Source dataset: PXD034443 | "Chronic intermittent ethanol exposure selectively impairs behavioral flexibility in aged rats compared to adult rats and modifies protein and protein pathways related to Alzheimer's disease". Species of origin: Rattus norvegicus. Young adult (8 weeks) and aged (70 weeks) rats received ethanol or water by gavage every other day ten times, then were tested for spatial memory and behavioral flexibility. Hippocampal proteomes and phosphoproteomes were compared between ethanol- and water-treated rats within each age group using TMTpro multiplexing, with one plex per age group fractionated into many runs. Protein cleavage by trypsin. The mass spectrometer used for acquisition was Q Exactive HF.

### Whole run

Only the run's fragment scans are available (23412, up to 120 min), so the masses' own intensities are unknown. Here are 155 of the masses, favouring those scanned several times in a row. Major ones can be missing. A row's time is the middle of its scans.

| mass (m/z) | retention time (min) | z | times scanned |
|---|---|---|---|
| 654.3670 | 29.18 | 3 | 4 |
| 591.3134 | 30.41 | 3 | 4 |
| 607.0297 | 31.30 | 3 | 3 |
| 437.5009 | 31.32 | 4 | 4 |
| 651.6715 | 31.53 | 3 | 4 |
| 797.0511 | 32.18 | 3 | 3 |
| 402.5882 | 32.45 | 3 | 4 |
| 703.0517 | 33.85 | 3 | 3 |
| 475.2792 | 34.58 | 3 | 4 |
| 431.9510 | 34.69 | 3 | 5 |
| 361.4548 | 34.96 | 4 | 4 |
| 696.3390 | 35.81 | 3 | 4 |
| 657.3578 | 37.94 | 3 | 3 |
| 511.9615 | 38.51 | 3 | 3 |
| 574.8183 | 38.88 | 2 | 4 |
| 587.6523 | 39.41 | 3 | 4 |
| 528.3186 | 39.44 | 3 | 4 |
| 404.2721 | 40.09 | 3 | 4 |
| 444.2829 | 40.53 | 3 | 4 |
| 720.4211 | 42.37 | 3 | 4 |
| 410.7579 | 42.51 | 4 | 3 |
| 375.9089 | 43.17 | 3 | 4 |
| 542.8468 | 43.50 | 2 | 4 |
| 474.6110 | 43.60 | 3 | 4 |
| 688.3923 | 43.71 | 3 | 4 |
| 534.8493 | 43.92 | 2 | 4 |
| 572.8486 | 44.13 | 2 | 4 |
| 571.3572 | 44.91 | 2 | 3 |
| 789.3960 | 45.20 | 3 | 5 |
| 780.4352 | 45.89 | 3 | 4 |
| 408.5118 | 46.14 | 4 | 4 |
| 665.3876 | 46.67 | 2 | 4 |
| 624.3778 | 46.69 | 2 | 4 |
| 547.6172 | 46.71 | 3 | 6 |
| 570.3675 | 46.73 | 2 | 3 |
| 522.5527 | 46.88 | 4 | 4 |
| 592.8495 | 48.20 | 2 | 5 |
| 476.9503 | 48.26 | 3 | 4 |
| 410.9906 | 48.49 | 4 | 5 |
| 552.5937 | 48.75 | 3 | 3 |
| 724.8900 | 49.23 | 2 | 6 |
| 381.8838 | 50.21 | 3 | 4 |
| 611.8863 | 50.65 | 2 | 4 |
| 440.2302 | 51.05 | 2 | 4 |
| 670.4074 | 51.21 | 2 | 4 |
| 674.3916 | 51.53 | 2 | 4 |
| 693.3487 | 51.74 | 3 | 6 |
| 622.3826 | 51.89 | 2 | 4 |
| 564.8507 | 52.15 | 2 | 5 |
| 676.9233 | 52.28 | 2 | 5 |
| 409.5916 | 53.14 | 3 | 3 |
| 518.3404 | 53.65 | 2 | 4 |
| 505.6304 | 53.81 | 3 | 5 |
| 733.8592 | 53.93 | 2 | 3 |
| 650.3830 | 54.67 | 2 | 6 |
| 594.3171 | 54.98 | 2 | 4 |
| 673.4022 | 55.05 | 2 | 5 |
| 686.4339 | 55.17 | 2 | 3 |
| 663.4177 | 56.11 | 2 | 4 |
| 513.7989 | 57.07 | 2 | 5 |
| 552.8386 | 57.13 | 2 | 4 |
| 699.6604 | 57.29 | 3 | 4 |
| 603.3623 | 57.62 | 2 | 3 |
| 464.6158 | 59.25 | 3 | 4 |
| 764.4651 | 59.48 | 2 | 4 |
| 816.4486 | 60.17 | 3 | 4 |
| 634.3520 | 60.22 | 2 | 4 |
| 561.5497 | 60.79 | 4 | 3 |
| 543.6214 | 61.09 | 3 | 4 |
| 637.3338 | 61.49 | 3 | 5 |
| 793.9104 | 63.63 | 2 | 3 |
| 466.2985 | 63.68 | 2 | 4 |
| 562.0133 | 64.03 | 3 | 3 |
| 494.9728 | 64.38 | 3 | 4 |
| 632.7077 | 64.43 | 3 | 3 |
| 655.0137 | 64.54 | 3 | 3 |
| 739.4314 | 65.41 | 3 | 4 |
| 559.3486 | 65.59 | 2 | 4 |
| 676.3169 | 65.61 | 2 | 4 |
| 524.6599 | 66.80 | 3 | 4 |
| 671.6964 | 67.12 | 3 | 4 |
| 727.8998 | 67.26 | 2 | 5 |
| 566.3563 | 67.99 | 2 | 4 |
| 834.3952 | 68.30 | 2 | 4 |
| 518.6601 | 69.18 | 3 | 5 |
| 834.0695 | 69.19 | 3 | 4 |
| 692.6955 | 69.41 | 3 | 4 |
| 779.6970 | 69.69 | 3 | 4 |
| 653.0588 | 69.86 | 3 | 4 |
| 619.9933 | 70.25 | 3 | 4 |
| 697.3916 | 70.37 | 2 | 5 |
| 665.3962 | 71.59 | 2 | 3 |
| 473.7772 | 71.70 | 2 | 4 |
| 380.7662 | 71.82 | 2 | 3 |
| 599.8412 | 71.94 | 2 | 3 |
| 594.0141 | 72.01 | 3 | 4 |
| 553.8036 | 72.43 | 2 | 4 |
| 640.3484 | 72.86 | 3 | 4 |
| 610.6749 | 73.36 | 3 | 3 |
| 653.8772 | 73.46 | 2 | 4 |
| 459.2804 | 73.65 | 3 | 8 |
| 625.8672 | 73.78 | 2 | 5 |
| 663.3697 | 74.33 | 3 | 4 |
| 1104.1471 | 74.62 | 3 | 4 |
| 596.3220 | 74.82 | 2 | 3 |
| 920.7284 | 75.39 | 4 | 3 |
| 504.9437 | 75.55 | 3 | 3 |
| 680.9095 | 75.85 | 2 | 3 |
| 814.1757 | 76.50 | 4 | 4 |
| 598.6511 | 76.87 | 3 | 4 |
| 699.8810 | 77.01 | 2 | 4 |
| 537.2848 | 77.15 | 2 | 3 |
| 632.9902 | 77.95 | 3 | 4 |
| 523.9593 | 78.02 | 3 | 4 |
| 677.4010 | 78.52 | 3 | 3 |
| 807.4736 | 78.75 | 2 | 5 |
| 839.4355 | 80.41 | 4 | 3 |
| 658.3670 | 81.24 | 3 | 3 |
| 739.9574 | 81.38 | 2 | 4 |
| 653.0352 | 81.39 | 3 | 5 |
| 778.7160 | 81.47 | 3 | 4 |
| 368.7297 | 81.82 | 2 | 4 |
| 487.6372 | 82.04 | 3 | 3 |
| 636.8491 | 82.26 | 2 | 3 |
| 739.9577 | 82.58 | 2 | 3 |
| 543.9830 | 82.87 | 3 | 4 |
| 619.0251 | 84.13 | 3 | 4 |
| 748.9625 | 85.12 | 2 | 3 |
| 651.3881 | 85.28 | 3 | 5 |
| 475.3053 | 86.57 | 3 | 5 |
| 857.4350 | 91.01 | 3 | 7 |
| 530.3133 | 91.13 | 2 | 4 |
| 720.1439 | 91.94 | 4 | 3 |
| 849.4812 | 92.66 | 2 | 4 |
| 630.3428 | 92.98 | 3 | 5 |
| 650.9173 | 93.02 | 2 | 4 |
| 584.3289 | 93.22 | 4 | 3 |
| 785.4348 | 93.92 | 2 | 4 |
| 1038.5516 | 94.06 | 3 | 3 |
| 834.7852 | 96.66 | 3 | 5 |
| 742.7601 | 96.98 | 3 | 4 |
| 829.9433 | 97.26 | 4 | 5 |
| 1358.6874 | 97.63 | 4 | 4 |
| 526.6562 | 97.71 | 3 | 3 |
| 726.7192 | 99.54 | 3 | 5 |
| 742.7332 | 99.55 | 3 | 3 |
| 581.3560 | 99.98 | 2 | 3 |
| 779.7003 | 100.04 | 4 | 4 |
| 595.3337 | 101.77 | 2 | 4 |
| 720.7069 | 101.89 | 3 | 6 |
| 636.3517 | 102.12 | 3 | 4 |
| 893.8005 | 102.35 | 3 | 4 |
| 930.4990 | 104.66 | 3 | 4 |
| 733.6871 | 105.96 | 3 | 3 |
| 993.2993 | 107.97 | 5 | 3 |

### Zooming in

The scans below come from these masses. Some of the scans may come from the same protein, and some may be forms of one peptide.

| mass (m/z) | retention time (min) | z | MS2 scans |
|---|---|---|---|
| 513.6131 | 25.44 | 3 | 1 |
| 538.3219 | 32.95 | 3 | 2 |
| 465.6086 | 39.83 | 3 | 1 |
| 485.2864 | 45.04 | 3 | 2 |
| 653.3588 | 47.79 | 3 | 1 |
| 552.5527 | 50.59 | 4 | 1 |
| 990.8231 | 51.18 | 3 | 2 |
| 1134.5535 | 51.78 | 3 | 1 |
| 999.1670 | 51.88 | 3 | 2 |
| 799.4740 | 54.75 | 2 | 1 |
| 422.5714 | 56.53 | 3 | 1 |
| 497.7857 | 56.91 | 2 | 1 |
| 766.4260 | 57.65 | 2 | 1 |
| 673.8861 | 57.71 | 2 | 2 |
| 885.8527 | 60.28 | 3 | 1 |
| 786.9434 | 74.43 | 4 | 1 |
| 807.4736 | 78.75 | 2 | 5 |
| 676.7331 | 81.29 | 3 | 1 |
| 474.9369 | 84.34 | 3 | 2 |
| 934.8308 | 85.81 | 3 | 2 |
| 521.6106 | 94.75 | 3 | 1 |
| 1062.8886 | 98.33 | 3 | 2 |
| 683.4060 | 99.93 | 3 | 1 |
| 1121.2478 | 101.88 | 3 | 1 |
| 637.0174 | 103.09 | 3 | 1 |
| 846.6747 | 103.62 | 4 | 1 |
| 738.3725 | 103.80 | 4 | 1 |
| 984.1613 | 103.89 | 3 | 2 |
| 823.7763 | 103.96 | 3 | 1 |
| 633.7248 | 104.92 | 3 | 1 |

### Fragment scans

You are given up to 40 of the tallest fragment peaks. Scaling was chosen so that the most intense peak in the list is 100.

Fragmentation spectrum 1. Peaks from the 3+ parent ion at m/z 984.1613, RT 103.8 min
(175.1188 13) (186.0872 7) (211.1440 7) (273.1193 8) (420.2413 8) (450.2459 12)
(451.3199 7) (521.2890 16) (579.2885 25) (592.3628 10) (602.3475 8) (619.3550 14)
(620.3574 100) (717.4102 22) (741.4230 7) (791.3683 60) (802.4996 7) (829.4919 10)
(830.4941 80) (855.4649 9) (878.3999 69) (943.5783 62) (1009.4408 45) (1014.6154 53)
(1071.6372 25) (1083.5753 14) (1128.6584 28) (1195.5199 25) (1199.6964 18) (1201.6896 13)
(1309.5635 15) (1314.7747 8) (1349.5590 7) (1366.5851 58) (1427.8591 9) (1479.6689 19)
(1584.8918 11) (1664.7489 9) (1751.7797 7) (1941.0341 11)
Interpretation: (+304.21)-DTVPLLAGGASGQLGNWMSPDEFQR
Estimated probability: 99%
Other candidates: none
Identified fragments: 175.1188 (y1) | 186.0872 (int(GQ)) | 211.1440 (int(PL)) | 273.1193 (int(SGQ)) | 420.2413 (b1) | 450.2459 (y3) | 521.2890 (b2) | 579.2885 (y4) | 592.3628 (a3) | 602.3475 (b3-H2O) | 620.3574 (b3) | 717.4102 (b4) | 791.3683 (y6) | 802.4996 (a5) | 830.4941 (b5) | 878.3999 (y7) | 943.5783 (b6) | 1009.4408 (y8) | 1014.6154 (b7) | 1071.6372 (b8) | 1128.6584 (b9) | 1195.5199 (y9) | 1199.6964 (b10) | 1309.5635 (y10) | 1349.5590 (y11-NH3) | 1366.5851 (y11) | 1479.6689 (y12) | 1584.8918 (b14) | 1664.7489 (y14) | 1751.7797 (y15)

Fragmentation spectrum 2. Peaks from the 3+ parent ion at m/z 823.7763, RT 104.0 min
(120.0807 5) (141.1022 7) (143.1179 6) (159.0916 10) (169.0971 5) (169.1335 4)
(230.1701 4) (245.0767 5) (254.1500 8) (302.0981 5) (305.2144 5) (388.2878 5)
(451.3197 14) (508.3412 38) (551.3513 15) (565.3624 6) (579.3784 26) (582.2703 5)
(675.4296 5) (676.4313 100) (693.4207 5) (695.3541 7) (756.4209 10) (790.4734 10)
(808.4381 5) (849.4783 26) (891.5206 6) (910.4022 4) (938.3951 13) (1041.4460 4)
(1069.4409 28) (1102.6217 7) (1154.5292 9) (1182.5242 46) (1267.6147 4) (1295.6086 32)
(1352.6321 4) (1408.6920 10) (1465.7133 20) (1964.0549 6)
Interpretation: DEGWLAEHMLILGITNPAGK(+304.21)
Estimated probability: 99%
Other candidates: none
Identified fragments: 141.1022 (int(PA-CO)) | 159.0916 (Imm-W) | 169.0971 (int(PA)) | 245.0767 (b2) | 302.0981 (b3) | 305.2144 (whole tag) | 451.3197 (y1) | 508.3412 (y2) | 579.3784 (y3) | 676.4313 (y4) | 790.4734 (y5) | 891.5206 (y6) | 910.4022 (a8) | 938.3951 (b8) | 1041.4460 (a9) | 1069.4409 (b9) | 1154.5292 (a10) | 1182.5242 (b10) | 1267.6147 (a11) | 1295.6086 (b11) | 1408.6920 (b12) | 1465.7133 (b13)

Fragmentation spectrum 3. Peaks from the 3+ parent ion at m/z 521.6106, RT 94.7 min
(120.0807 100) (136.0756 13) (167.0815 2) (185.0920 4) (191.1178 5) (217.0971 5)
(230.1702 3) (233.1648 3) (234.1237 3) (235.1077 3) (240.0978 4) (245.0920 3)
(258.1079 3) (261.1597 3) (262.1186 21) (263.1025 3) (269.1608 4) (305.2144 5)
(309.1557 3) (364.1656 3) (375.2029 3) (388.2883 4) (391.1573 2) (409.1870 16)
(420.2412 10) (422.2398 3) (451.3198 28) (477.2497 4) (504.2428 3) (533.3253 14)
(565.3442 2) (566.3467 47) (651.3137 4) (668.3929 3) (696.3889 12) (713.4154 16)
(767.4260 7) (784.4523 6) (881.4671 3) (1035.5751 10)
Interpretation: FNFLEQAFDK(+304.21)
Estimated probability: 99%
Other candidates: none
Identified fragments: 120.0807 (Imm-F) | 233.1648 (int(FL-CO)) | 234.1237 (a2) | 235.1077 (int(FD-CO)) | 240.0978 (int(EQ-H2O)) | 245.0920 (b2-NH3) | 258.1079 (int(EQ)) | 261.1597 (int(FL)) | 262.1186 (b2) | 263.1025 (int(FD)) | 305.2144 (whole tag) | 375.2029 (int(NFL)) | 409.1870 (b3) | 451.3198 (y1) | 504.2428 (int(NFLE)) | 566.3467 (y2) | 651.3137 (b5) | 696.3889 (y3-NH3) | 713.4154 (y3) | 767.4260 (y4-NH3) | 784.4523 (y4)

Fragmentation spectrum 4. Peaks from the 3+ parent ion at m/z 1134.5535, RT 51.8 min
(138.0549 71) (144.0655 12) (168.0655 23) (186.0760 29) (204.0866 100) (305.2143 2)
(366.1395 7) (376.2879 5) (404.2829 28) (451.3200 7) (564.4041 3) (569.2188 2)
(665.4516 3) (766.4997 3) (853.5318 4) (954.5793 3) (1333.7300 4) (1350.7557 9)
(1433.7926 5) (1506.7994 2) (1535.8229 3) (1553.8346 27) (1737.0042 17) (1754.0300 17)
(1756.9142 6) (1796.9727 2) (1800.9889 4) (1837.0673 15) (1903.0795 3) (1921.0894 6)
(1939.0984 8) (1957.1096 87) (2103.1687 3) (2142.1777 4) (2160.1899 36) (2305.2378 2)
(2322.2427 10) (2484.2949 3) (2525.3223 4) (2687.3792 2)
Interpretation: (+304.21)-VPGN(+1647.61)QTSTTLK(+304.21)
Estimated probability: 90%
Other candidates: none
Identified fragments: 138.0549 (ox HexNAc fragment) | 144.0655 (ox HexNAc fragment) | 168.0655 (ox HexNAc-2H2O) | 186.0760 (ox HexNAc-H2O) | 204.0866 (ox HexNAc) | 305.2143 (whole tag) | 366.1395 (ox HexHexNAc) | 376.2879 (a1) | 404.2829 (b1) | 451.3200 (y1) | 564.4041 (y2) | 665.4516 (y3) | 766.4997 (y4) | 853.5318 (y5) | 954.5793 (y6) | 1333.7300 (y10-NH3) | 1350.7557 (y10) | 1754.0300 (Y0) | 1957.1096 (Y1) | 2103.1687 (Y1+Fuc) | 2160.1899 (Y2) | 2322.2427 (Y3) | 2484.2949 (Y4)

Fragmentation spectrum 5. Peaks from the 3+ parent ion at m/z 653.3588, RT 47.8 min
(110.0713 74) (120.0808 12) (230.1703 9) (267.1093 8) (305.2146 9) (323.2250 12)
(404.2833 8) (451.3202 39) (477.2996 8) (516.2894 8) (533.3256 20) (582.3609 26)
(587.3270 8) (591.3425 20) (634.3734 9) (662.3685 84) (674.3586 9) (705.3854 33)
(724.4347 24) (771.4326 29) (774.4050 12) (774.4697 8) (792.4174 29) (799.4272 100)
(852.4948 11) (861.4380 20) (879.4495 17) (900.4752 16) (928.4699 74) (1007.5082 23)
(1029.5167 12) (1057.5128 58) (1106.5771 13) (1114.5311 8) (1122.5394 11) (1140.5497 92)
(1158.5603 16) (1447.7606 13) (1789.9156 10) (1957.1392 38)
Interpretation: (+304.21)-TANNSSQVQAAMK(+304.21)
Estimated probability: 99%
Other candidates: none
Identified fragments: 305.2146 (whole tag) | 451.3202 (y1) | 477.2996 (b2) | 582.3609 (y2) | 591.3425 (b3) | 705.3854 (b4) | 724.4347 (y4) | 774.4050 (b5-H2O) | 792.4174 (b5) | 852.4948 (y5) | 861.4380 (b6-H2O) | 879.4495 (b6) | 1007.5082 (b7) | 1106.5771 (b8)

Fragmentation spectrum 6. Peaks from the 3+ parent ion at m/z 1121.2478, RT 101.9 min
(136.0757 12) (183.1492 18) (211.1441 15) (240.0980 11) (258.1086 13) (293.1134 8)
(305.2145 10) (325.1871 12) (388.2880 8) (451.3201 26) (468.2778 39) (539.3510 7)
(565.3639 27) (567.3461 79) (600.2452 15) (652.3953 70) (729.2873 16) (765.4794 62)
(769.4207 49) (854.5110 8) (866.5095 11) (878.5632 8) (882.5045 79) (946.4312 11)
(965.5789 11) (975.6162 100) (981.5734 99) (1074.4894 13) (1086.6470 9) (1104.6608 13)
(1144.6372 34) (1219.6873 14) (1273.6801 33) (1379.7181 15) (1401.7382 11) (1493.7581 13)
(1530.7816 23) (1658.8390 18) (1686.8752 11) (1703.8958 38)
Interpretation: (+304.21)-YVW(+15.99)LVYEQEQPLNC(+57.02)DEPILSNK(+304.21)
Estimated probability: 90%
Other candidates: none
Identified fragments: 136.0757 (Imm-Y) | 183.1492 (int(PL-CO)) | 211.1441 (int(PL)) | 240.0980 (int(EQ-H2O)) | 258.1086 (int(EQ)) | 293.1134 (int(YE)) | 305.2145 (whole tag) | 325.1871 (int(PLN)) | 451.3201 (y1) | 468.2778 (b1) | 539.3510 (a2) | 565.3639 (y2) | 567.3461 (b2) | 600.2452 (int(PLNC(+57.02)D)) | 652.3953 (y3) | 729.2873 (int(PLNC(+57.02)DE)) | 765.4794 (y4) | 769.4207 (b3) | 854.5110 (a4) | 878.5632 (y5) | 882.5045 (b4) | 975.6162 (y6) | 981.5734 (b5) | 1086.6470 (y7-H2O) | 1104.6608 (y7) | 1144.6372 (b6) | 1219.6873 (y8) | 1273.6801 (b7) | 1379.7181 (y9) | 1401.7382 (b8) | 1493.7581 (y10) | 1530.7816 (b9) | 1658.8390 (b10) | 1686.8752 (y12-NH3) | 1703.8958 (y12)

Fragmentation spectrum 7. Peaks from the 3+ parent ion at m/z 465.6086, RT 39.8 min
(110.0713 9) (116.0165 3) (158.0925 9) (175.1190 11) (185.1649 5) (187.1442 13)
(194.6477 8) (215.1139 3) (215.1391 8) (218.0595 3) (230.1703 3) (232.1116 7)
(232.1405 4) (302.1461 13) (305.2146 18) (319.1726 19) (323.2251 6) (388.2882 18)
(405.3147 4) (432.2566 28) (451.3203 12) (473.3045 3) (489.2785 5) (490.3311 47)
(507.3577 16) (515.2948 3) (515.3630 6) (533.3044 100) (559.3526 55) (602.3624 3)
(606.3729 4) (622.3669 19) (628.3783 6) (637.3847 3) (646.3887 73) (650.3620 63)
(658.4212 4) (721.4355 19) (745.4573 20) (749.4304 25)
Interpretation: K(+304.21)GC(+57.02)VITISGR
Estimated probability: 95%
Other candidates: none
Identified fragments: 158.0925 (y1-NH3) | 175.1190 (y1) | 187.1442 (int(IT-CO)) | 215.1139 (y2-NH3) | 215.1391 (int(IT)) | 218.0595 (int(GC(+57.02))) | 232.1405 (y2) | 302.1461 (y3-NH3) | 305.2146 (whole tag) | 319.1726 (y3) | 405.3147 (a1) | 432.2566 (y4) | 473.3045 (b2-NH3) | 490.3311 (b2) | 515.2948 (y5-H2O) | 533.3044 (y5) | 622.3669 (a3) | 628.3783 (y6-H2O) | 646.3887 (y6) | 650.3620 (b3) | 721.4355 (a4) | 745.4573 (y7) | 749.4304 (b4)

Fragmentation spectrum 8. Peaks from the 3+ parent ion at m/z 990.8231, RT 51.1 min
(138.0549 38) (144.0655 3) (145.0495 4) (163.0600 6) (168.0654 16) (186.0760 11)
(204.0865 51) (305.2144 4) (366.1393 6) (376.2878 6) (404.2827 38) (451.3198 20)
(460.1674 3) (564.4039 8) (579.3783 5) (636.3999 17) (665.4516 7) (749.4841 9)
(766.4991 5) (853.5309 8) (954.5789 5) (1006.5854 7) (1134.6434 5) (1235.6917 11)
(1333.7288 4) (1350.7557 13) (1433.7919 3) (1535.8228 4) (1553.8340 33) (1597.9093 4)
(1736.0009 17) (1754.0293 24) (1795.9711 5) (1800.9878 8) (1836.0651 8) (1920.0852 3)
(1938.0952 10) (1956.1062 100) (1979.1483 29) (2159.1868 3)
Interpretation: not identified

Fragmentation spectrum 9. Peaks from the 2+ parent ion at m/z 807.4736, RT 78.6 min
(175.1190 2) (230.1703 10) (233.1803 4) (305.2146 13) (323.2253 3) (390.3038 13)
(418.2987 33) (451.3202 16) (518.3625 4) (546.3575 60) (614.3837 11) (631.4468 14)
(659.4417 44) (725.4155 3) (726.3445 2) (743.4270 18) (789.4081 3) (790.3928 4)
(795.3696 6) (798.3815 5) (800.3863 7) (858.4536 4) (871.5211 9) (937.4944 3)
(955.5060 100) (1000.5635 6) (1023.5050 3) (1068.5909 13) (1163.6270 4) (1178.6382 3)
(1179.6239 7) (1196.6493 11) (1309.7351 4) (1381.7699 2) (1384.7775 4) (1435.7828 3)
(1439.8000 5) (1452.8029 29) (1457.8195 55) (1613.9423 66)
Interpretation: (+304.21)-IQIPDEYK(+304.21)
Estimated probability: 99%
Other candidates: none
Identified fragments: 305.2146 (whole tag) | 390.3038 (a1) | 418.2987 (b1) | 451.3202 (y1) | 518.3625 (a2) | 546.3575 (b2) | 614.3837 (y2) | 631.4468 (a3) | 659.4417 (b3) | 725.4155 (y3-H2O) | 743.4270 (y3) | 858.4536 (y4) | 871.5211 (b5) | 937.4944 (y5-H2O) | 955.5060 (y5) | 1000.5635 (b6) | 1068.5909 (y6) | 1163.6270 (b7) | 1178.6382 (y7-H2O) | 1179.6239 (y7-NH3) | 1196.6493 (y7) | 1613.9423 (precursor)

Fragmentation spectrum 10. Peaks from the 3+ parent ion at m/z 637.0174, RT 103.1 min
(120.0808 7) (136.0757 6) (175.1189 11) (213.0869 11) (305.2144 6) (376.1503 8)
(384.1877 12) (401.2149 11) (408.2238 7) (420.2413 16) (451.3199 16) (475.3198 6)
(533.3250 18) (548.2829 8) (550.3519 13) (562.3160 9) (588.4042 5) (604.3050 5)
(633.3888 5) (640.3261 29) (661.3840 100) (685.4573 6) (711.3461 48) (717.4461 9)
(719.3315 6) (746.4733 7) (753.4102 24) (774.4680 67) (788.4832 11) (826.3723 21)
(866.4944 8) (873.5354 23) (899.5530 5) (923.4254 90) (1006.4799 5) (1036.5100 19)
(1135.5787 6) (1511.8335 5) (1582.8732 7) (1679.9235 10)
Interpretation: (+304.21)-DLQLVLPDYFPER
Estimated probability: 99%
Other candidates: none
Identified fragments: 120.0808 (Imm-F) | 136.0757 (Imm-Y) | 175.1189 (y1) | 213.0869 (int(PD)) | 305.2144 (whole tag) | 376.1503 (int(PDY)) | 384.1877 (y3-NH3) | 401.2149 (y3) | 420.2413 (b1) | 533.3250 (b2) | 548.2829 (y4) | 633.3888 (a3) | 661.3840 (b3) | 711.3461 (y5) | 746.4733 (a4) | 774.4680 (b4) | 826.3723 (y6) | 873.5354 (b5) | 923.4254 (y7) | 1036.5100 (y8) | 1135.5787 (y9)

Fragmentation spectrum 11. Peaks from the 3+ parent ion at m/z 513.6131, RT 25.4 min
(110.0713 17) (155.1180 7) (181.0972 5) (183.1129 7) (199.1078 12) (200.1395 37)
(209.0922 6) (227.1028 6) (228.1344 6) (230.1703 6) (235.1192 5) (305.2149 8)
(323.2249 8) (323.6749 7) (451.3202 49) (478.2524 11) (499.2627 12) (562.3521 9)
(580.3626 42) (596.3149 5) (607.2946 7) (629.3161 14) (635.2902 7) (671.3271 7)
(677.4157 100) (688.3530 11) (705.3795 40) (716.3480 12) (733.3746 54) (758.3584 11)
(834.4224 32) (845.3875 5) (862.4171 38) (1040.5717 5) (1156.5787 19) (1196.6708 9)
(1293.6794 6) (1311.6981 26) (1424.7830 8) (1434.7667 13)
Interpretation: (+304.21)-WPC(+57.02)NPEK(+304.21)
Estimated probability: 85%
Other candidates: something else [15%]
Identified fragments: 305.2149 (whole tag) | 451.3202 (y1) | 562.3521 (y2-H2O) | 580.3626 (y2) | 677.4157 (y3) | 834.4224 (a4) | 845.3875 (b4-NH3) | 862.4171 (b4)

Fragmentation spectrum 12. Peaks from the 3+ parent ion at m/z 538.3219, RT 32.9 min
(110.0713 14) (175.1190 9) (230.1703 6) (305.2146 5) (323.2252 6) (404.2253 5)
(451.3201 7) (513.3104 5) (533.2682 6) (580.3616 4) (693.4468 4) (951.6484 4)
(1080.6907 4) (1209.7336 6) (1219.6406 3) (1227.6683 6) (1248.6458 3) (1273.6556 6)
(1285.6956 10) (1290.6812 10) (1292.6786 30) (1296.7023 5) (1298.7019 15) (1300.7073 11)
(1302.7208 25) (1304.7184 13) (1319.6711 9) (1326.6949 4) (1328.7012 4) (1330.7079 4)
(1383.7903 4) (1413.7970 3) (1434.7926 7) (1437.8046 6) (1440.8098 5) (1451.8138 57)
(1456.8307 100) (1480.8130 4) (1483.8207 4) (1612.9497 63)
Interpretation: (+304.21)-TLK(+304.21)EEQTR
Estimated probability: 90%
Other candidates: none
Identified fragments: 175.1190 (y1) | 305.2146 (whole tag) | 404.2253 (y3) | 533.2682 (y4) | 951.6484 (b3) | 1080.6907 (b4) | 1209.7336 (b5) | 1612.9497 (precursor)

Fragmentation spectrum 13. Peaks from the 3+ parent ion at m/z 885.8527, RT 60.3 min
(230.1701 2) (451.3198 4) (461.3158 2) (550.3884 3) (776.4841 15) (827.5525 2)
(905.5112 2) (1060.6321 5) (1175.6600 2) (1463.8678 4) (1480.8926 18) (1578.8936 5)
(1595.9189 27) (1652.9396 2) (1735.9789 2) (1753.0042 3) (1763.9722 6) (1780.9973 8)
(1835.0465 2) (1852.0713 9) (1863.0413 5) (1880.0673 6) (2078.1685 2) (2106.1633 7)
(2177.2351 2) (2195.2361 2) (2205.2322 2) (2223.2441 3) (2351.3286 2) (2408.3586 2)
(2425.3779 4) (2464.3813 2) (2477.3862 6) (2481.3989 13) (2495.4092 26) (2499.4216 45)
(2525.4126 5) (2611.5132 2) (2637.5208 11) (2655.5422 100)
Interpretation: (+304.21)-RPLRPQVITDDGQVPEVK(+304.21)
Estimated probability: 99%
Other candidates: none
Identified fragments: 451.3198 (y1) | 461.3158 (b1) | 550.3884 (y2) | 776.4841 (y4) | 827.5525 (b4) | 1060.6321 (y7) | 1175.6600 (y8) | 1463.8678 (b10-NH3) | 1480.8926 (b10) | 1578.8936 (b11-NH3) | 1595.9189 (b11) | 1652.9396 (b12) | 1753.0042 (a13) | 1763.9722 (b13-NH3) | 1780.9973 (b13) | 1852.0713 (a14) | 1863.0413 (b14-NH3) | 1880.0673 (b14) | 2078.1685 (a16) | 2106.1633 (b16) | 2177.2351 (y17-H2O) | 2195.2361 (y17) | 2205.2322 (b17) | 2655.5422 (precursor)

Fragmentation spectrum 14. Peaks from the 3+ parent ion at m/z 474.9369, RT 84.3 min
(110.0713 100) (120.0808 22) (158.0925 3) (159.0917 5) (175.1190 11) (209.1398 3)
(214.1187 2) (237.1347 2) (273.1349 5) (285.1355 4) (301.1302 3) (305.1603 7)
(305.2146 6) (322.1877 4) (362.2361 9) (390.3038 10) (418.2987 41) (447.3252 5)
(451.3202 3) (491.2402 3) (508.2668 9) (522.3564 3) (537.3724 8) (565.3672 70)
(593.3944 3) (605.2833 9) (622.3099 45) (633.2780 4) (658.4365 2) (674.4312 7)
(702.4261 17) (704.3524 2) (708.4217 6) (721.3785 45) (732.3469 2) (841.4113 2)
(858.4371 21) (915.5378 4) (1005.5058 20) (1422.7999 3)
Interpretation: (+304.21)-IFHVNWFR
Estimated probability: 99%
Other candidates: none
Identified fragments: 110.0713 (Imm-H) | 120.0808 (Imm-F) | 158.0925 (y1-NH3) | 159.0917 (Imm-W) | 175.1190 (y1) | 209.1398 (int(HV-CO)) | 214.1187 (int(VN)) | 237.1347 (int(HV)) | 273.1349 (int(NW-CO)) | 285.1355 (int(FH)) | 301.1302 (int(NW)) | 305.1603 (y2-NH3) | 305.2146 (whole tag) | 322.1877 (y2) | 390.3038 (a1) | 418.2987 (b1) | 491.2402 (y3-NH3) | 508.2668 (y3) | 537.3724 (a2) | 565.3672 (b2) | 605.2833 (y4-NH3) | 622.3099 (y4) | 674.4312 (a3) | 702.4261 (b3) | 704.3524 (y5-NH3) | 721.3785 (y5) | 841.4113 (y6-NH3) | 858.4371 (y6) | 915.5378 (b5) | 1005.5058 (y7) | 1422.7999 (precursor)

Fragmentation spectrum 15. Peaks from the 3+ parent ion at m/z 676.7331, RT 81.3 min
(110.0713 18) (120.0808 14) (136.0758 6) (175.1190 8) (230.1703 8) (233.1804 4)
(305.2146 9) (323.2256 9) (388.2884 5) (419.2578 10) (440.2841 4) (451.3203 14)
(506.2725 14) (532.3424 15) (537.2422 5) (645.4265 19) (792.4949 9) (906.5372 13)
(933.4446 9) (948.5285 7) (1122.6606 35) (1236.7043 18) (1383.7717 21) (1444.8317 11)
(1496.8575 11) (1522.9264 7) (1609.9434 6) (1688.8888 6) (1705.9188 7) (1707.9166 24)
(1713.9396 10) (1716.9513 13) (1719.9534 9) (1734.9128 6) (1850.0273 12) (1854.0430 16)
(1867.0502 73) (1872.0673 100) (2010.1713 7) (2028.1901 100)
Interpretation: (+304.21)-NLLFNPSK(+304.21)PFSR
Estimated probability: 99%
Other candidates: none
Identified fragments: 120.0808 (Imm-F) | 175.1190 (y1) | 305.2146 (whole tag) | 419.2578 (b1) | 506.2725 (y4) | 532.3424 (b2) | 645.4265 (b3) | 792.4949 (b4) | 906.5372 (b5) | 1122.6606 (y7) | 1236.7043 (y8) | 1383.7717 (y9) | 1496.8575 (y10) | 1522.9264 (b8) | 1609.9434 (y11) | 2028.1901 (precursor)

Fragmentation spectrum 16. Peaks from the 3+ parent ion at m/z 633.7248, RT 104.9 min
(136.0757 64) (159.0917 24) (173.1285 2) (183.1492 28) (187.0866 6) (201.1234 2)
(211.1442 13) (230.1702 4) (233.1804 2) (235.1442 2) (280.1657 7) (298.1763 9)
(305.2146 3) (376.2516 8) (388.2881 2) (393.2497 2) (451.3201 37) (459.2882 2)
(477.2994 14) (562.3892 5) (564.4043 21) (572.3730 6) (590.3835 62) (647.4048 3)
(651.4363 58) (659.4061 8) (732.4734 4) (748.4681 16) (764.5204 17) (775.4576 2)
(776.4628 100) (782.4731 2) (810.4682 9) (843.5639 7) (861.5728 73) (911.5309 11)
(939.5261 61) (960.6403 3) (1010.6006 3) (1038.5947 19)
Interpretation: (+304.21)-ATLWYVPLSLK(+304.21)
Estimated probability: 99%
Other candidates: none
Identified fragments: 136.0757 (Imm-Y) | 159.0917 (Imm-W) | 173.1285 (int(LS-CO)) | 183.1492 (int(PL-CO)) | 201.1234 (int(LS)) | 211.1442 (int(PL)) | 280.1657 (int(PLS-H2O)) | 298.1763 (int(PLS)) | 305.2146 (whole tag) | 376.2516 (b1) | 451.3201 (y1) | 459.2882 (b2-H2O) | 477.2994 (b2) | 562.3892 (a3) | 564.4043 (y2) | 572.3730 (b3-H2O) | 590.3835 (b3) | 651.4363 (y3) | 748.4681 (a4) | 764.5204 (y4) | 776.4628 (b4) | 843.5639 (y5-H2O) | 861.5728 (y5) | 911.5309 (a5) | 939.5261 (b5) | 960.6403 (y6) | 1010.6006 (a6) | 1038.5947 (b6)

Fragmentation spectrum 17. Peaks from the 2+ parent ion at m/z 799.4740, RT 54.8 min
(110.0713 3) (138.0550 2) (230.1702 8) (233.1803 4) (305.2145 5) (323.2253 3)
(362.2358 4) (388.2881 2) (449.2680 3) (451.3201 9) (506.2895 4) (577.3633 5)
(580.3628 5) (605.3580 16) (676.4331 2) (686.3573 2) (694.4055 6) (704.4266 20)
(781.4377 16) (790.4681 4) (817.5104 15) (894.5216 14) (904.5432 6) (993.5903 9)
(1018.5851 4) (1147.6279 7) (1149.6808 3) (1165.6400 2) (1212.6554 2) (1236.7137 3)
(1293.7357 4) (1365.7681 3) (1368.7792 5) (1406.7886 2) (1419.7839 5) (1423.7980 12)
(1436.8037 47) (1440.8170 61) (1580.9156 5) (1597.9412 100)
Interpretation: (+304.21)-GSGVVLSNEK(+304.21)
Estimated probability: 99%
Other candidates: none
Identified fragments: 305.2145 (whole tag) | 362.2358 (b1) | 449.2680 (b2) | 451.3201 (y1) | 506.2895 (b3) | 577.3633 (a4) | 580.3628 (y2) | 605.3580 (b4) | 676.4331 (a5) | 694.4055 (y3) | 704.4266 (b5) | 781.4377 (y4) | 790.4681 (precursor-H2O^2) | 817.5104 (b6) | 894.5216 (y5) | 904.5432 (b7) | 993.5903 (y6) | 1018.5851 (b8) | 1147.6279 (b9) | 1149.6808 (y8) | 1236.7137 (y9) | 1597.9412 (precursor)

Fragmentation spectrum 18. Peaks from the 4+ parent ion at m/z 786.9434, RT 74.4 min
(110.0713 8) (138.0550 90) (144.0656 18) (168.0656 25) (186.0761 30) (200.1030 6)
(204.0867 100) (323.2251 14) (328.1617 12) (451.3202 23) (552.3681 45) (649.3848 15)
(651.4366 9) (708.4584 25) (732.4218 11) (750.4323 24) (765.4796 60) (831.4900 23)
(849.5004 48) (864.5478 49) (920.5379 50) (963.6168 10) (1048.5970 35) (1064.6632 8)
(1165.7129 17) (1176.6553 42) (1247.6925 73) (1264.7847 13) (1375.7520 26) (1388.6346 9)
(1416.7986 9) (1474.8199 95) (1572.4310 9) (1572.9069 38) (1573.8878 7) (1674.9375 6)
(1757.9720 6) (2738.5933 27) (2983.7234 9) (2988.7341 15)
Interpretation: (+304.21)-SGTVTVAQQAQVVTTVVGGVTK(+304.21) + O-linked sugar of composition HexNAc2 (+406.159 Da) (site open)
Estimated probability: 90%
Other candidates: none
Identified fragments: 138.0550 (ox HexNAc fragment) | 144.0656 (ox HexNAc fragment) | 168.0656 (ox HexNAc-2H2O) | 186.0761 (ox HexNAc-H2O) | 200.1030 (int(AQ)) | 204.0867 (ox HexNAc) | 328.1617 (int(AQQ)) | 451.3202 (y1) | 552.3681 (y2) | 649.3848 (b4) | 651.4366 (y3) | 708.4584 (y4) | 732.4218 (b5-H2O) | 750.4323 (b5) | 765.4796 (y5) | 831.4900 (b6-H2O) | 849.5004 (b6) | 864.5478 (y6) | 920.5379 (b7) | 963.6168 (y7) | 1048.5970 (b8) | 1064.6632 (y8) | 1165.7129 (y9) | 1176.6553 (b9) | 1247.6925 (b10) | 1264.7847 (y10) | 1375.7520 (b11) | 1474.8199 (b12) | 1573.8878 (b13) | 1674.9375 (b14) | 1757.9720 (b15-H2O) | 2738.5933 (Y0)

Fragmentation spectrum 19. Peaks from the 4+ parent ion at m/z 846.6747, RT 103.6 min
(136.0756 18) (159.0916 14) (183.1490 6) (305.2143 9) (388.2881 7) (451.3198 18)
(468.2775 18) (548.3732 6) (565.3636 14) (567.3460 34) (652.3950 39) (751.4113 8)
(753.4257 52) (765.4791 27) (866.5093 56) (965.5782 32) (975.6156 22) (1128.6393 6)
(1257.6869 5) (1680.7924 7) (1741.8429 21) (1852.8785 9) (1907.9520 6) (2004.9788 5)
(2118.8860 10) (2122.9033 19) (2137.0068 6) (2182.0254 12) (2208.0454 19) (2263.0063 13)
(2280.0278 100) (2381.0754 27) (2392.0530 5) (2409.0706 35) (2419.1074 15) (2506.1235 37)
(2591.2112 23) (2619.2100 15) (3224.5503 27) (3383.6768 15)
Relative to scan 6, the neutral mass is about 21.95 Da heavier. Shared peaks include scan 6's b1, b2, y1, y2, y3, y4 and y6. Moved by the same mass: scan 6's b10 to 1680.7924.
Interpretation: (+304.21)-YVWLVYEQEQPLNC(+57.02)DEPILSNK(+304.21) plus a calcium ion in place of two protons (+37.947 Da), site not determined
Estimated probability: 90%
Other candidates: none
Identified fragments: 136.0756 (Imm-Y) | 159.0916 (Imm-W) | 305.2143 (whole tag) | 451.3198 (y1) | 468.2775 (b1) | 565.3636 (y2) | 567.3460 (b2) | 652.3950 (y3) | 753.4257 (b3) | 765.4791 (y4) | 866.5093 (b4) | 965.5782 (b5) | 975.6156 (y6) | 1128.6393 (b6) | 1257.6869 (b7) | 1680.7924 (b10) | 2004.9788 (b13) | 2263.0063 (b15-NH3) | 2280.0278 (b15) | 2381.0754 (a16) | 2392.0530 (b16-NH3) | 2409.0706 (b16) | 2419.1074 (y17) | 2506.1235 (b17) | 2591.2112 (a18) | 2619.2100 (b18) | 3383.6768 (precursor)

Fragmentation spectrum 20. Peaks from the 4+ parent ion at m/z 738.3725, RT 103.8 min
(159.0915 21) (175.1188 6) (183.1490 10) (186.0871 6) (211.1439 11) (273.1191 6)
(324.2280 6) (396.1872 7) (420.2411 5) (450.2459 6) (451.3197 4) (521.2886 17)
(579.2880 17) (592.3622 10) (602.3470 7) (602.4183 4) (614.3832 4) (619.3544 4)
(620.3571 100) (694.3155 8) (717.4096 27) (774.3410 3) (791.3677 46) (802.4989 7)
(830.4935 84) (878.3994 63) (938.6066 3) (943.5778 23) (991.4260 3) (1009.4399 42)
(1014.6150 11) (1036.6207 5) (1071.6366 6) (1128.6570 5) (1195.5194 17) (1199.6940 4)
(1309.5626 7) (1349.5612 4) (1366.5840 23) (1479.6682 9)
The same neutral mass as scan 1, at another charge and at about the same time. Shared peaks include scan 1's y4, y6, y7, y8, y9, y10, y11 and y12.
Interpretation: (+304.21)-DTVPLLAGGASGQLGNWMSPDEFQR
Estimated probability: 99%
Other candidates: none
Identified fragments: 159.0915 (Imm-W) | 175.1188 (y1) | 183.1490 (int(PL-CO)) | 186.0871 (int(GQ)) | 211.1439 (int(PL)) | 273.1191 (int(SGQ)) | 324.2280 (int(PLL)) | 396.1872 (y6^2) | 420.2411 (b1) | 450.2459 (y3) | 521.2886 (b2) | 579.2880 (y4) | 592.3622 (a3) | 602.3470 (b3-H2O) | 620.3571 (b3) | 694.3155 (y5) | 717.4096 (b4) | 774.3410 (y6-NH3) | 791.3677 (y6) | 802.4989 (a5) | 830.4935 (b5) | 878.3994 (y7) | 943.5778 (b6) | 991.4260 (y8-H2O) | 1009.4399 (y8) | 1014.6150 (b7) | 1071.6366 (b8) | 1128.6570 (b9) | 1195.5194 (y9) | 1199.6940 (b10) | 1309.5626 (y10) | 1349.5612 (y11-NH3) | 1366.5840 (y11) | 1479.6682 (y12)

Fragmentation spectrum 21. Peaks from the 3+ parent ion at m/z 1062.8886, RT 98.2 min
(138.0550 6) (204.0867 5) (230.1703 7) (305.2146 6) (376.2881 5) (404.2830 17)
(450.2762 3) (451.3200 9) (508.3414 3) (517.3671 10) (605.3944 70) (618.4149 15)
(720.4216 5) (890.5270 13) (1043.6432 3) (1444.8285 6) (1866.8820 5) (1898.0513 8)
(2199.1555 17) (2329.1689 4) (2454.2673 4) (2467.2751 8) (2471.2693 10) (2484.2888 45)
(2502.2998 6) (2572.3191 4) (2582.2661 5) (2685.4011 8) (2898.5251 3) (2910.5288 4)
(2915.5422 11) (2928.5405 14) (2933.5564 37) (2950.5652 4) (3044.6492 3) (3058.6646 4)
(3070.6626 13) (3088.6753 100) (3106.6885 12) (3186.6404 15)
Interpretation: (+304.21)-VLTPTQVMNRPSSIS(+79.97)WDGLDPGK(+304.21)
Estimated probability: 40%
Other candidates: (+304.21)-VLTPTQVMNRPS(+79.97)SISWDGLDPGK(+304.21) [30%]; (+304.21)-VLTPTQVMNRPSS(+79.97)ISWDGLDPGK(+304.21) [25%]
The fragments leave the site open.
Identified fragments (first sequence): 305.2146 (whole tag) | 376.2881 (a1) | 404.2830 (b1) | 451.3200 (y1) | 508.3414 (y2) | 517.3671 (b2) | 605.3944 (y3) | 618.4149 (b3) | 720.4216 (y4) | 890.5270 (y6) | 1043.6432 (b7) | 1444.8285 (b10) | 1898.0513 (b15-H3PO4) | 2199.1555 (b17-H3PO4) | 2471.2693 (y20-H3PO4) | 2484.2888 (b20-H3PO4) | 2572.3191 (y21-H3PO4) | 2582.2661 (b20) | 2685.4011 (y22-H3PO4) | 3186.6404 (precursor)

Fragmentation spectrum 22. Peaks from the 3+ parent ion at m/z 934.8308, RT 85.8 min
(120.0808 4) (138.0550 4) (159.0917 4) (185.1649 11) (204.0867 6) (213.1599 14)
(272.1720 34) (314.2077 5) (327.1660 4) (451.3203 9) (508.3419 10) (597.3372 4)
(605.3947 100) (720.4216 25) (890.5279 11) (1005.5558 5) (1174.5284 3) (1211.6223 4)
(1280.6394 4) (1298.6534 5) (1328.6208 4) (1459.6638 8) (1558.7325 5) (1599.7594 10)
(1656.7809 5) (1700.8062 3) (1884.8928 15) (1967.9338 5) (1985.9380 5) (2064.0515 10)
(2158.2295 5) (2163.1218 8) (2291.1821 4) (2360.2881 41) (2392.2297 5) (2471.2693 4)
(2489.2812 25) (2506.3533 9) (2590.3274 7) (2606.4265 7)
Interpretation: VLTPTQVMNRPSSISWDGLDPGK(+304.21)
Estimated probability: 99%
Other candidates: none
Identified fragments: 159.0917 (Imm-W) | 185.1649 (a2) | 213.1599 (b2) | 314.2077 (b3) | 327.1660 (int(PTQ)) | 451.3203 (y1) | 508.3419 (y2) | 605.3947 (y3) | 720.4216 (y4) | 890.5279 (y6) | 1005.5558 (y7) | 2064.0515 (y16) | 2163.1218 (y17) | 2291.1821 (y18) | 2392.2297 (y19) | 2471.2693 (y20-H2O) | 2489.2812 (y20) | 2590.3274 (y21)

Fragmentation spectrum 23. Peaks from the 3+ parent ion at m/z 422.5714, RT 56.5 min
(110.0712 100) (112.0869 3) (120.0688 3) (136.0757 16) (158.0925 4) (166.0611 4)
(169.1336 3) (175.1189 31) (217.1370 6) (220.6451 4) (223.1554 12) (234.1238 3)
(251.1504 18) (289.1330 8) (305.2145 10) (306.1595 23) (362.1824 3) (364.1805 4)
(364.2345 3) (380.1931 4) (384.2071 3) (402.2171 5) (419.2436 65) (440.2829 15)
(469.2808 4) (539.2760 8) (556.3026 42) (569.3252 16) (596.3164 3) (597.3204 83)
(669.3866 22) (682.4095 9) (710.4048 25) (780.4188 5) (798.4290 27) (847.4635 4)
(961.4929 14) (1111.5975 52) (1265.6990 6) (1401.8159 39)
Interpretation: (+304.21)-YEIHLMR
Estimated probability: 99%
Other candidates: none
Identified fragments: 110.0712 (Imm-H) | 112.0869 (Imm-R-NH3) | 136.0757 (Imm-Y) | 158.0925 (y1-NH3) | 175.1189 (y1) | 223.1554 (int(IH-CO)) | 251.1504 (int(IH)) | 289.1330 (y2-NH3) | 305.2145 (whole tag) | 306.1595 (y2) | 362.1824 (int(EIH-H2O)) | 364.2345 (int(IHL)) | 380.1931 (int(EIH)) | 402.2171 (y3-NH3) | 419.2436 (y3) | 440.2829 (a1) | 539.2760 (y4-NH3) | 556.3026 (y4) | 569.3252 (a2) | 597.3204 (b2) | 669.3866 (y5) | 682.4095 (a3) | 710.4048 (b3) | 780.4188 (y6-H2O) | 798.4290 (y6) | 847.4635 (b4) | 1265.6990 (precursor)

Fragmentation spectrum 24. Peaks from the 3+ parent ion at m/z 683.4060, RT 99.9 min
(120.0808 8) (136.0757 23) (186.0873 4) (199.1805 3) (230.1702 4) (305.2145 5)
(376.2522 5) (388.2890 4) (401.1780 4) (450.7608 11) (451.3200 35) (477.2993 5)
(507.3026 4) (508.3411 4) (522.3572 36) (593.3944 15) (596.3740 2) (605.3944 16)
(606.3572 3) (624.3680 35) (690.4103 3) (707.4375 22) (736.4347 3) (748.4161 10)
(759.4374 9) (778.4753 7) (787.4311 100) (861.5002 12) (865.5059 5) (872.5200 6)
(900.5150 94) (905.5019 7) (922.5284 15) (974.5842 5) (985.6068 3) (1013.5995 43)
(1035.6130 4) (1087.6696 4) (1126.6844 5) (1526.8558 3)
Interpretation: (+304.21)-ATFYLLIGSANAAK(+304.21)
Estimated probability: 99%
Other candidates: none
Identified fragments: 120.0808 (Imm-F) | 136.0757 (Imm-Y) | 186.0873 (int(AN)) | 305.2145 (whole tag) | 376.2522 (b1) | 451.3200 (y1) | 477.2993 (b2) | 522.3572 (y2) | 593.3944 (y3) | 596.3740 (a3) | 606.3572 (b3-H2O) | 624.3680 (b3) | 690.4103 (y4-NH3) | 707.4375 (y4) | 759.4374 (a4) | 778.4753 (y5) | 787.4311 (b4) | 865.5059 (y6) | 872.5200 (a5) | 900.5150 (b5) | 905.5019 (y7-NH3) | 922.5284 (y7) | 985.6068 (a6) | 1013.5995 (b6) | 1035.6130 (y8) | 1126.6844 (b7) | 1526.8558 (b12)

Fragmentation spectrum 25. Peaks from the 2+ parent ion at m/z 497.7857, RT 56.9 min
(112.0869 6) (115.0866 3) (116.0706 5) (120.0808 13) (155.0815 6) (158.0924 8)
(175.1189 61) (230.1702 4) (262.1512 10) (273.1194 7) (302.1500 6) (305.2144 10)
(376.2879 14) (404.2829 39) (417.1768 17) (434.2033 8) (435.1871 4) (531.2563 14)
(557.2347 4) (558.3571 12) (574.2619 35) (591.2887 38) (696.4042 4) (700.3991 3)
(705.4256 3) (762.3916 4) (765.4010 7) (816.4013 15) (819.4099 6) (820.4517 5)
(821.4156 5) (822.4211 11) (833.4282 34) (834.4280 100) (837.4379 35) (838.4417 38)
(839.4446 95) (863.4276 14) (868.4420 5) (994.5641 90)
Interpretation: unknown

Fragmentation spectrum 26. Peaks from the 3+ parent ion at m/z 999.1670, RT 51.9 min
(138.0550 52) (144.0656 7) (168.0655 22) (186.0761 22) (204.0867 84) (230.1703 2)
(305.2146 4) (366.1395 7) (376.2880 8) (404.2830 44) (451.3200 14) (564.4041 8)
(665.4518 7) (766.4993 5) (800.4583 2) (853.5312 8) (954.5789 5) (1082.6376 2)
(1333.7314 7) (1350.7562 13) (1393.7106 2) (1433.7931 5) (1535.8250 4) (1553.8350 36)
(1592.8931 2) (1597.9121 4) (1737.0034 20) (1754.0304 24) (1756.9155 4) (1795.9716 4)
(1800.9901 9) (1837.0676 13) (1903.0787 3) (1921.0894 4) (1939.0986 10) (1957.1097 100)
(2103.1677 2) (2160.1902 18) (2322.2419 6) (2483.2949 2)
Interpretation: (+304.21)-VPGN(+1241.45)QTSTTLK(+304.21)
Estimated probability: 90%
Other candidates: none
Identified fragments: 138.0550 (ox HexNAc fragment) | 144.0656 (ox HexNAc fragment) | 168.0655 (ox HexNAc-2H2O) | 186.0761 (ox HexNAc-H2O) | 204.0867 (ox HexNAc) | 305.2146 (whole tag) | 366.1395 (ox HexHexNAc) | 376.2880 (a1) | 404.2830 (b1) | 451.3200 (y1) | 564.4041 (y2) | 665.4518 (y3) | 766.4993 (y4) | 800.4583 (b5) | 853.5312 (y5) | 954.5789 (y6) | 1082.6376 (y7) | 1333.7314 (y10-NH3) | 1350.7562 (y10) | 1754.0304 (Y0) | 1957.1097 (Y1) | 2103.1677 (Y1+Fuc) | 2160.1902 (Y2) | 2322.2419 (Y3)

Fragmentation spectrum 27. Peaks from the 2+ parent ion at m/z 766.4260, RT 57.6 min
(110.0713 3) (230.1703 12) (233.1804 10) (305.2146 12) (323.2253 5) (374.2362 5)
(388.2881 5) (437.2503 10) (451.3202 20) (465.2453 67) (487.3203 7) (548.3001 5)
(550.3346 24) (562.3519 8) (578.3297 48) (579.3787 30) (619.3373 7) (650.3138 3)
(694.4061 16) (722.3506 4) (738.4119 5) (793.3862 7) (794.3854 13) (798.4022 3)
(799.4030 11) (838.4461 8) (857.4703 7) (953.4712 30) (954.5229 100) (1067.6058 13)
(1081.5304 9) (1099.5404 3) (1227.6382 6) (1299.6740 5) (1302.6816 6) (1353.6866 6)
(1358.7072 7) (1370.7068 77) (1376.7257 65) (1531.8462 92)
Interpretation: (+304.21)-C(+57.02)LPYDQK(+304.21)
Estimated probability: 90%
Other candidates: (+304.21)-C(+57.02)IPYDQK(+304.21) [10%]
The sequence fits with Ile and with Leu.
Identified fragments (first sequence): 305.2146 (whole tag) | 437.2503 (a1) | 451.3202 (y1) | 465.2453 (b1) | 550.3346 (a2) | 562.3519 (y2-NH3) | 578.3297 (b2) | 579.3787 (y2) | 694.4061 (y3) | 838.4461 (b4) | 857.4703 (y4) | 953.4712 (b5) | 954.5229 (y5) | 1067.6058 (y6) | 1081.5304 (b6) | 1531.8462 (precursor)

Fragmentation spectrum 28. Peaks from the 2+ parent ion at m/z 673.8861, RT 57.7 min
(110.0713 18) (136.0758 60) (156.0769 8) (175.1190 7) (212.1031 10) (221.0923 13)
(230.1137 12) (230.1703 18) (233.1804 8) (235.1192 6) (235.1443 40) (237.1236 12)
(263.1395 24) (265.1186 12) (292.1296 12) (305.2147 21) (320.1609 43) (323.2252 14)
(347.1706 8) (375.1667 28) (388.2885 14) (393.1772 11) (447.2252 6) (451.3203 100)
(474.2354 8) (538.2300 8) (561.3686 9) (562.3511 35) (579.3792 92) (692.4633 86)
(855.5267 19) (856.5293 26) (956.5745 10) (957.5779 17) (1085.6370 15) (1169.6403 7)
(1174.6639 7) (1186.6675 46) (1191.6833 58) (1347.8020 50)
Interpretation: VYGATYLQK(+304.21)
Estimated probability: 99%
Other candidates: none
Identified fragments: 136.0758 (Imm-Y) | 212.1031 (int(GAT-H2O)) | 221.0923 (int(YG)) | 230.1137 (int(GAT)) | 235.1443 (a2) | 237.1236 (int(TY-CO)) | 263.1395 (b2) | 265.1186 (int(TY)) | 292.1296 (int(YGA)) | 305.2147 (whole tag) | 320.1609 (b3) | 393.1772 (int(YGAT)) | 451.3203 (y1) | 474.2354 (b5-H2O) | 561.3686 (y2-H2O) | 562.3511 (y2-NH3) | 579.3792 (y2) | 692.4633 (y3) | 855.5267 (y4) | 956.5745 (y5)

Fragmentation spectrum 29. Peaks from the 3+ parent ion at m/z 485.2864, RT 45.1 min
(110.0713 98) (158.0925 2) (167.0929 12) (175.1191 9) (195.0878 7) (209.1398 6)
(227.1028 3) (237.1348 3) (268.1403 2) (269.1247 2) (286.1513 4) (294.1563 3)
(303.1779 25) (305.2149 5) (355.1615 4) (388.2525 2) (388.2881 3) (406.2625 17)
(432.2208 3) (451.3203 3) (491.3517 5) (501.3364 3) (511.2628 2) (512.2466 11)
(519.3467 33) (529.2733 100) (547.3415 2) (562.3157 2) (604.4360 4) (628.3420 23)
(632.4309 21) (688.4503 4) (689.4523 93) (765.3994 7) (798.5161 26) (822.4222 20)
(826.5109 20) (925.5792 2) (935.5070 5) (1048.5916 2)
Interpretation: (+304.21)-TLIGHVPEQR
Estimated probability: 99%
Other candidates: none
Identified fragments: 110.0713 (Imm-H) | 158.0925 (y1-NH3) | 167.0929 (int(GH-CO)) | 175.1191 (y1) | 195.0878 (int(GH)) | 209.1398 (int(HV-CO)) | 227.1028 (int(PE)) | 237.1348 (int(HV)) | 286.1513 (y2-NH3) | 294.1563 (int(GHV)) | 303.1779 (y2) | 305.2149 (whole tag) | 355.1615 (int(PEQ)) | 406.2625 (b1) | 432.2208 (y3) | 491.3517 (a2) | 501.3364 (b2-H2O) | 511.2628 (y4-H2O) | 512.2466 (y4-NH3) | 519.3467 (b2) | 529.2733 (y4) | 604.4360 (a3) | 628.3420 (y5) | 632.4309 (b3) | 689.4523 (b4) | 765.3994 (y6) | 798.5161 (a5) | 822.4222 (y7) | 826.5109 (b5) | 925.5792 (b6) | 935.5070 (y8) | 1048.5916 (y9)

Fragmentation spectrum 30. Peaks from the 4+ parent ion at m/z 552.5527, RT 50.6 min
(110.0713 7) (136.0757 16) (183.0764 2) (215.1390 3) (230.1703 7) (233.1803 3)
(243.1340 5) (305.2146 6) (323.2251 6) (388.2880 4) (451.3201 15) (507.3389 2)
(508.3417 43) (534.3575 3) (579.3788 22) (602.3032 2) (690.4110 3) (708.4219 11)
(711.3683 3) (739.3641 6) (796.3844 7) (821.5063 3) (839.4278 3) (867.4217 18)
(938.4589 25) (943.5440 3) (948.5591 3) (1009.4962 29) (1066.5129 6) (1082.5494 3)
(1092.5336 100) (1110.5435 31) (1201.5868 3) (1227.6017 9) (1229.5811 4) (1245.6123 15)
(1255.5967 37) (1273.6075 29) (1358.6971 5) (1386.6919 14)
Interpretation: (+304.21)-HC(+57.02)HGAAATYILEAGK(+304.21)
Estimated probability: 99%
Other candidates: none
Identified fragments: 110.0713 (Imm-H) | 136.0757 (Imm-Y) | 215.1390 (int(LE-CO)) | 243.1340 (int(LE)) | 305.2146 (whole tag) | 451.3201 (y1) | 508.3417 (y2) | 579.3788 (y3) | 602.3032 (b2) | 690.4110 (y4-H2O) | 708.4219 (y4) | 711.3683 (a3) | 739.3641 (b3) | 796.3844 (b4) | 821.5063 (y5) | 839.4278 (a5) | 867.4217 (b5) | 938.4589 (b6) | 1009.4962 (b7) | 1082.5494 (a8) | 1092.5336 (b8-H2O) | 1110.5435 (b8) | 1245.6123 (a9) | 1255.5967 (b9-H2O) | 1273.6075 (b9) | 1358.6971 (a10) | 1386.6919 (b10)

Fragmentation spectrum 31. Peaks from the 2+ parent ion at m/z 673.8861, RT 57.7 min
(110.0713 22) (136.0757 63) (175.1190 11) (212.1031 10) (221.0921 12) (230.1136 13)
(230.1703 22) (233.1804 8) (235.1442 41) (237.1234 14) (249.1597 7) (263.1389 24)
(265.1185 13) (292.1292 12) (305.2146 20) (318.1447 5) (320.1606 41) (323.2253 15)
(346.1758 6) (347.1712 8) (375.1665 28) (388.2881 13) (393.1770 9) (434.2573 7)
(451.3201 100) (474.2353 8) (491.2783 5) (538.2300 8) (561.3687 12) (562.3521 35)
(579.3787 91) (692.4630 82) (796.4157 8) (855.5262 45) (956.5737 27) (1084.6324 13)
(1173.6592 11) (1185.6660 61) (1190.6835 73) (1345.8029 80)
The same precursor as scan 28 and at about the same time. Shared peaks include scan 28's b2, b3, y1, y2, y3, y4 and y5.
Interpretation: VYGATYLQK(+304.21)
Estimated probability: 99%
Other candidates: none
Identified fragments: 136.0757 (Imm-Y) | 212.1031 (int(GAT-H2O)) | 221.0921 (int(YG)) | 230.1136 (int(GAT)) | 235.1442 (a2) | 237.1234 (int(TY-CO)) | 263.1389 (b2) | 265.1185 (int(TY)) | 292.1292 (int(YGA)) | 305.2146 (whole tag) | 320.1606 (b3) | 393.1770 (int(YGAT)) | 451.3201 (y1) | 474.2353 (b5-H2O) | 561.3687 (y2-H2O) | 562.3521 (y2-NH3) | 579.3787 (y2) | 692.4630 (y3) | 855.5262 (y4) | 956.5737 (y5) | 1084.6324 (y7)

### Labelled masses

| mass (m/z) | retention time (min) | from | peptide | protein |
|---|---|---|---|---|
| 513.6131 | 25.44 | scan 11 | (+304.21)-WPC(+57.02)NPEK(+304.21) | Pck2 |
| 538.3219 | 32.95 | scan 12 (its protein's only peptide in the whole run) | (+304.21)-TLK(+304.21)EEQTR | Taok3 (rests on one peptide) |
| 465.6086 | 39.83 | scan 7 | K(+304.21)GC(+57.02)VITISGR | Acot7 |
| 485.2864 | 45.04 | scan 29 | (+304.21)-TLIGHVPEQR | Pck2 |
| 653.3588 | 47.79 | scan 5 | (+304.21)-TANNSSQVQAAMK(+304.21) | Tomm70 |
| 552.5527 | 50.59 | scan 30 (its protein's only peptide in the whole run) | (+304.21)-HC(+57.02)HGAAATYILEAGK(+304.21) | Commd3 (rests on one peptide) |
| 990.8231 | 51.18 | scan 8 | unassigned | - |
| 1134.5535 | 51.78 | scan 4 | (+304.21)-VPGN(+1647.61)QTSTTLK(+304.21) | L1cam |
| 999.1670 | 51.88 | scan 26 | (+304.21)-VPGN(+1241.45)QTSTTLK(+304.21) | L1cam |
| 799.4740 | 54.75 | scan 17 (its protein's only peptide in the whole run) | (+304.21)-GSGVVLSNEK(+304.21) | Kirrel3 (rests on one peptide) |
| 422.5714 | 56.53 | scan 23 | (+304.21)-YEIHLMR | L1cam |
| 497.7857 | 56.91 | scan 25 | unassigned | - |
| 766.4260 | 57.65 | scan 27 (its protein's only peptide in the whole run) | (+304.21)-C(+57.02)LPYDQK(+304.21) | Similar to nuclear receptor coactivator 7 (Predicted), isoform CRA_b (A6JUS2) (rests on one peptide) |
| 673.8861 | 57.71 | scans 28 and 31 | VYGATYLQK(+304.21) | Nf1 |
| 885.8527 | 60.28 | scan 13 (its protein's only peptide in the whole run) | (+304.21)-RPLRPQVITDDGQVPEVK(+304.21) | Apmap (rests on one peptide) |
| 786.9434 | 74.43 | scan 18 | (+304.21)-SGTVTVAQQAQVVTTVVGGVTK(+304.21), carrying O-linked sugar of composition HexNAc2 (+406.159 Da) at an undetermined site | Hcfc1 |
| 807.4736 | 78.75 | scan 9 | (+304.21)-IQIPDEYK(+304.21) | L1cam |
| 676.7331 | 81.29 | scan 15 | (+304.21)-NLLFNPSK(+304.21)PFSR | Nf1 |
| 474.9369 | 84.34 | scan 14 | (+304.21)-IFHVNWFR | Pck2 |
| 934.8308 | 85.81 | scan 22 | VLTPTQVMNRPSSISWDGLDPGK(+304.21) | Pebp1 |
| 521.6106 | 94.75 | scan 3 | FNFLEQAFDK(+304.21) | Kctd12 |
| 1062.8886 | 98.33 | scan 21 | (+304.21)-VLTPTQVMNRPSSIS(+79.97)WDGLDPGK(+304.21) (site uncertain) | Pebp1 |
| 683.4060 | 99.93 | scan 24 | (+304.21)-ATFYLLIGSANAAK(+304.21) | Tomm70 |
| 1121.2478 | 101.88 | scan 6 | (+304.21)-YVW(+15.99)LVYEQEQPLNC(+57.02)DEPILSNK(+304.21) | Pebp1 |
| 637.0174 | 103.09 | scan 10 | (+304.21)-DLQLVLPDYFPER | Kctd12 |
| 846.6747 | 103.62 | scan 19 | (+304.21)-YVWLVYEQEQPLNC(+57.02)DEPILSNK(+304.21), carrying a calcium ion in place of two protons (+37.947 Da) at an undetermined site | Pebp1 |
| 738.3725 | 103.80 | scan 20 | (+304.21)-DTVPLLAGGASGQLGNWMSPDEFQR | Pck2 |
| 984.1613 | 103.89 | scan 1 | (+304.21)-DTVPLLAGGASGQLGNWMSPDEFQR | Pck2 |
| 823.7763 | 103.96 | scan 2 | DEGWLAEHMLILGITNPAGK(+304.21) | Pck2 |
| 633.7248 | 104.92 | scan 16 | (+304.21)-ATLWYVPLSLK(+304.21) | Acot7 |

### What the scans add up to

- Scans 1, 2, 11, 14, 20 and 29: 5 peptides of Phosphoenolpyruvate carboxykinase [GTP], mitochondrial (Pck2, F1LQJ7). These scans cover residues 145-169, 255-271, 302-321 and 556-563 of its 667 residues.
- Scans 3 and 10: 2 peptides of Potassium channel tetramerization domain containing 12 (Kctd12, A0A8I5Y7I2). These scans cover residues 98-110 and 276-285 of its 327 residues.
- Scans 4, 9, 23 and 26: 3 peptides of Neural cell adhesion molecule L1 (L1cam, Q05695). These scans cover residues 20-27, 667-677 and 1087-1093 of its 1259 residues.
- Scans 5 and 24: 2 peptides of Mitochondrial import receptor subunit TOM70 (Tomm70, Q75Q39). These scans cover residues 338-351 and 453-465 of its 610 residues.
- Scans 6, 19, 21 and 22: 2 peptides of Phosphatidylethanolamine-binding protein 1 (Pebp1, P31044). These scans cover residues 40-62 and 120-141 of its 187 residues.
- Scans 7 and 16: 2 peptides of Cytosolic acyl coenzyme A thioester hydrolase (Acot7, Q64559). These scans cover residues 159-169 and 287-296 of its 381 residues.
- Scans 15, 28 and 31: 2 peptides of Neurofibromin (Nf1, P97526). These scans cover residues 355-366 and 1293-1301 of its 2820 residues.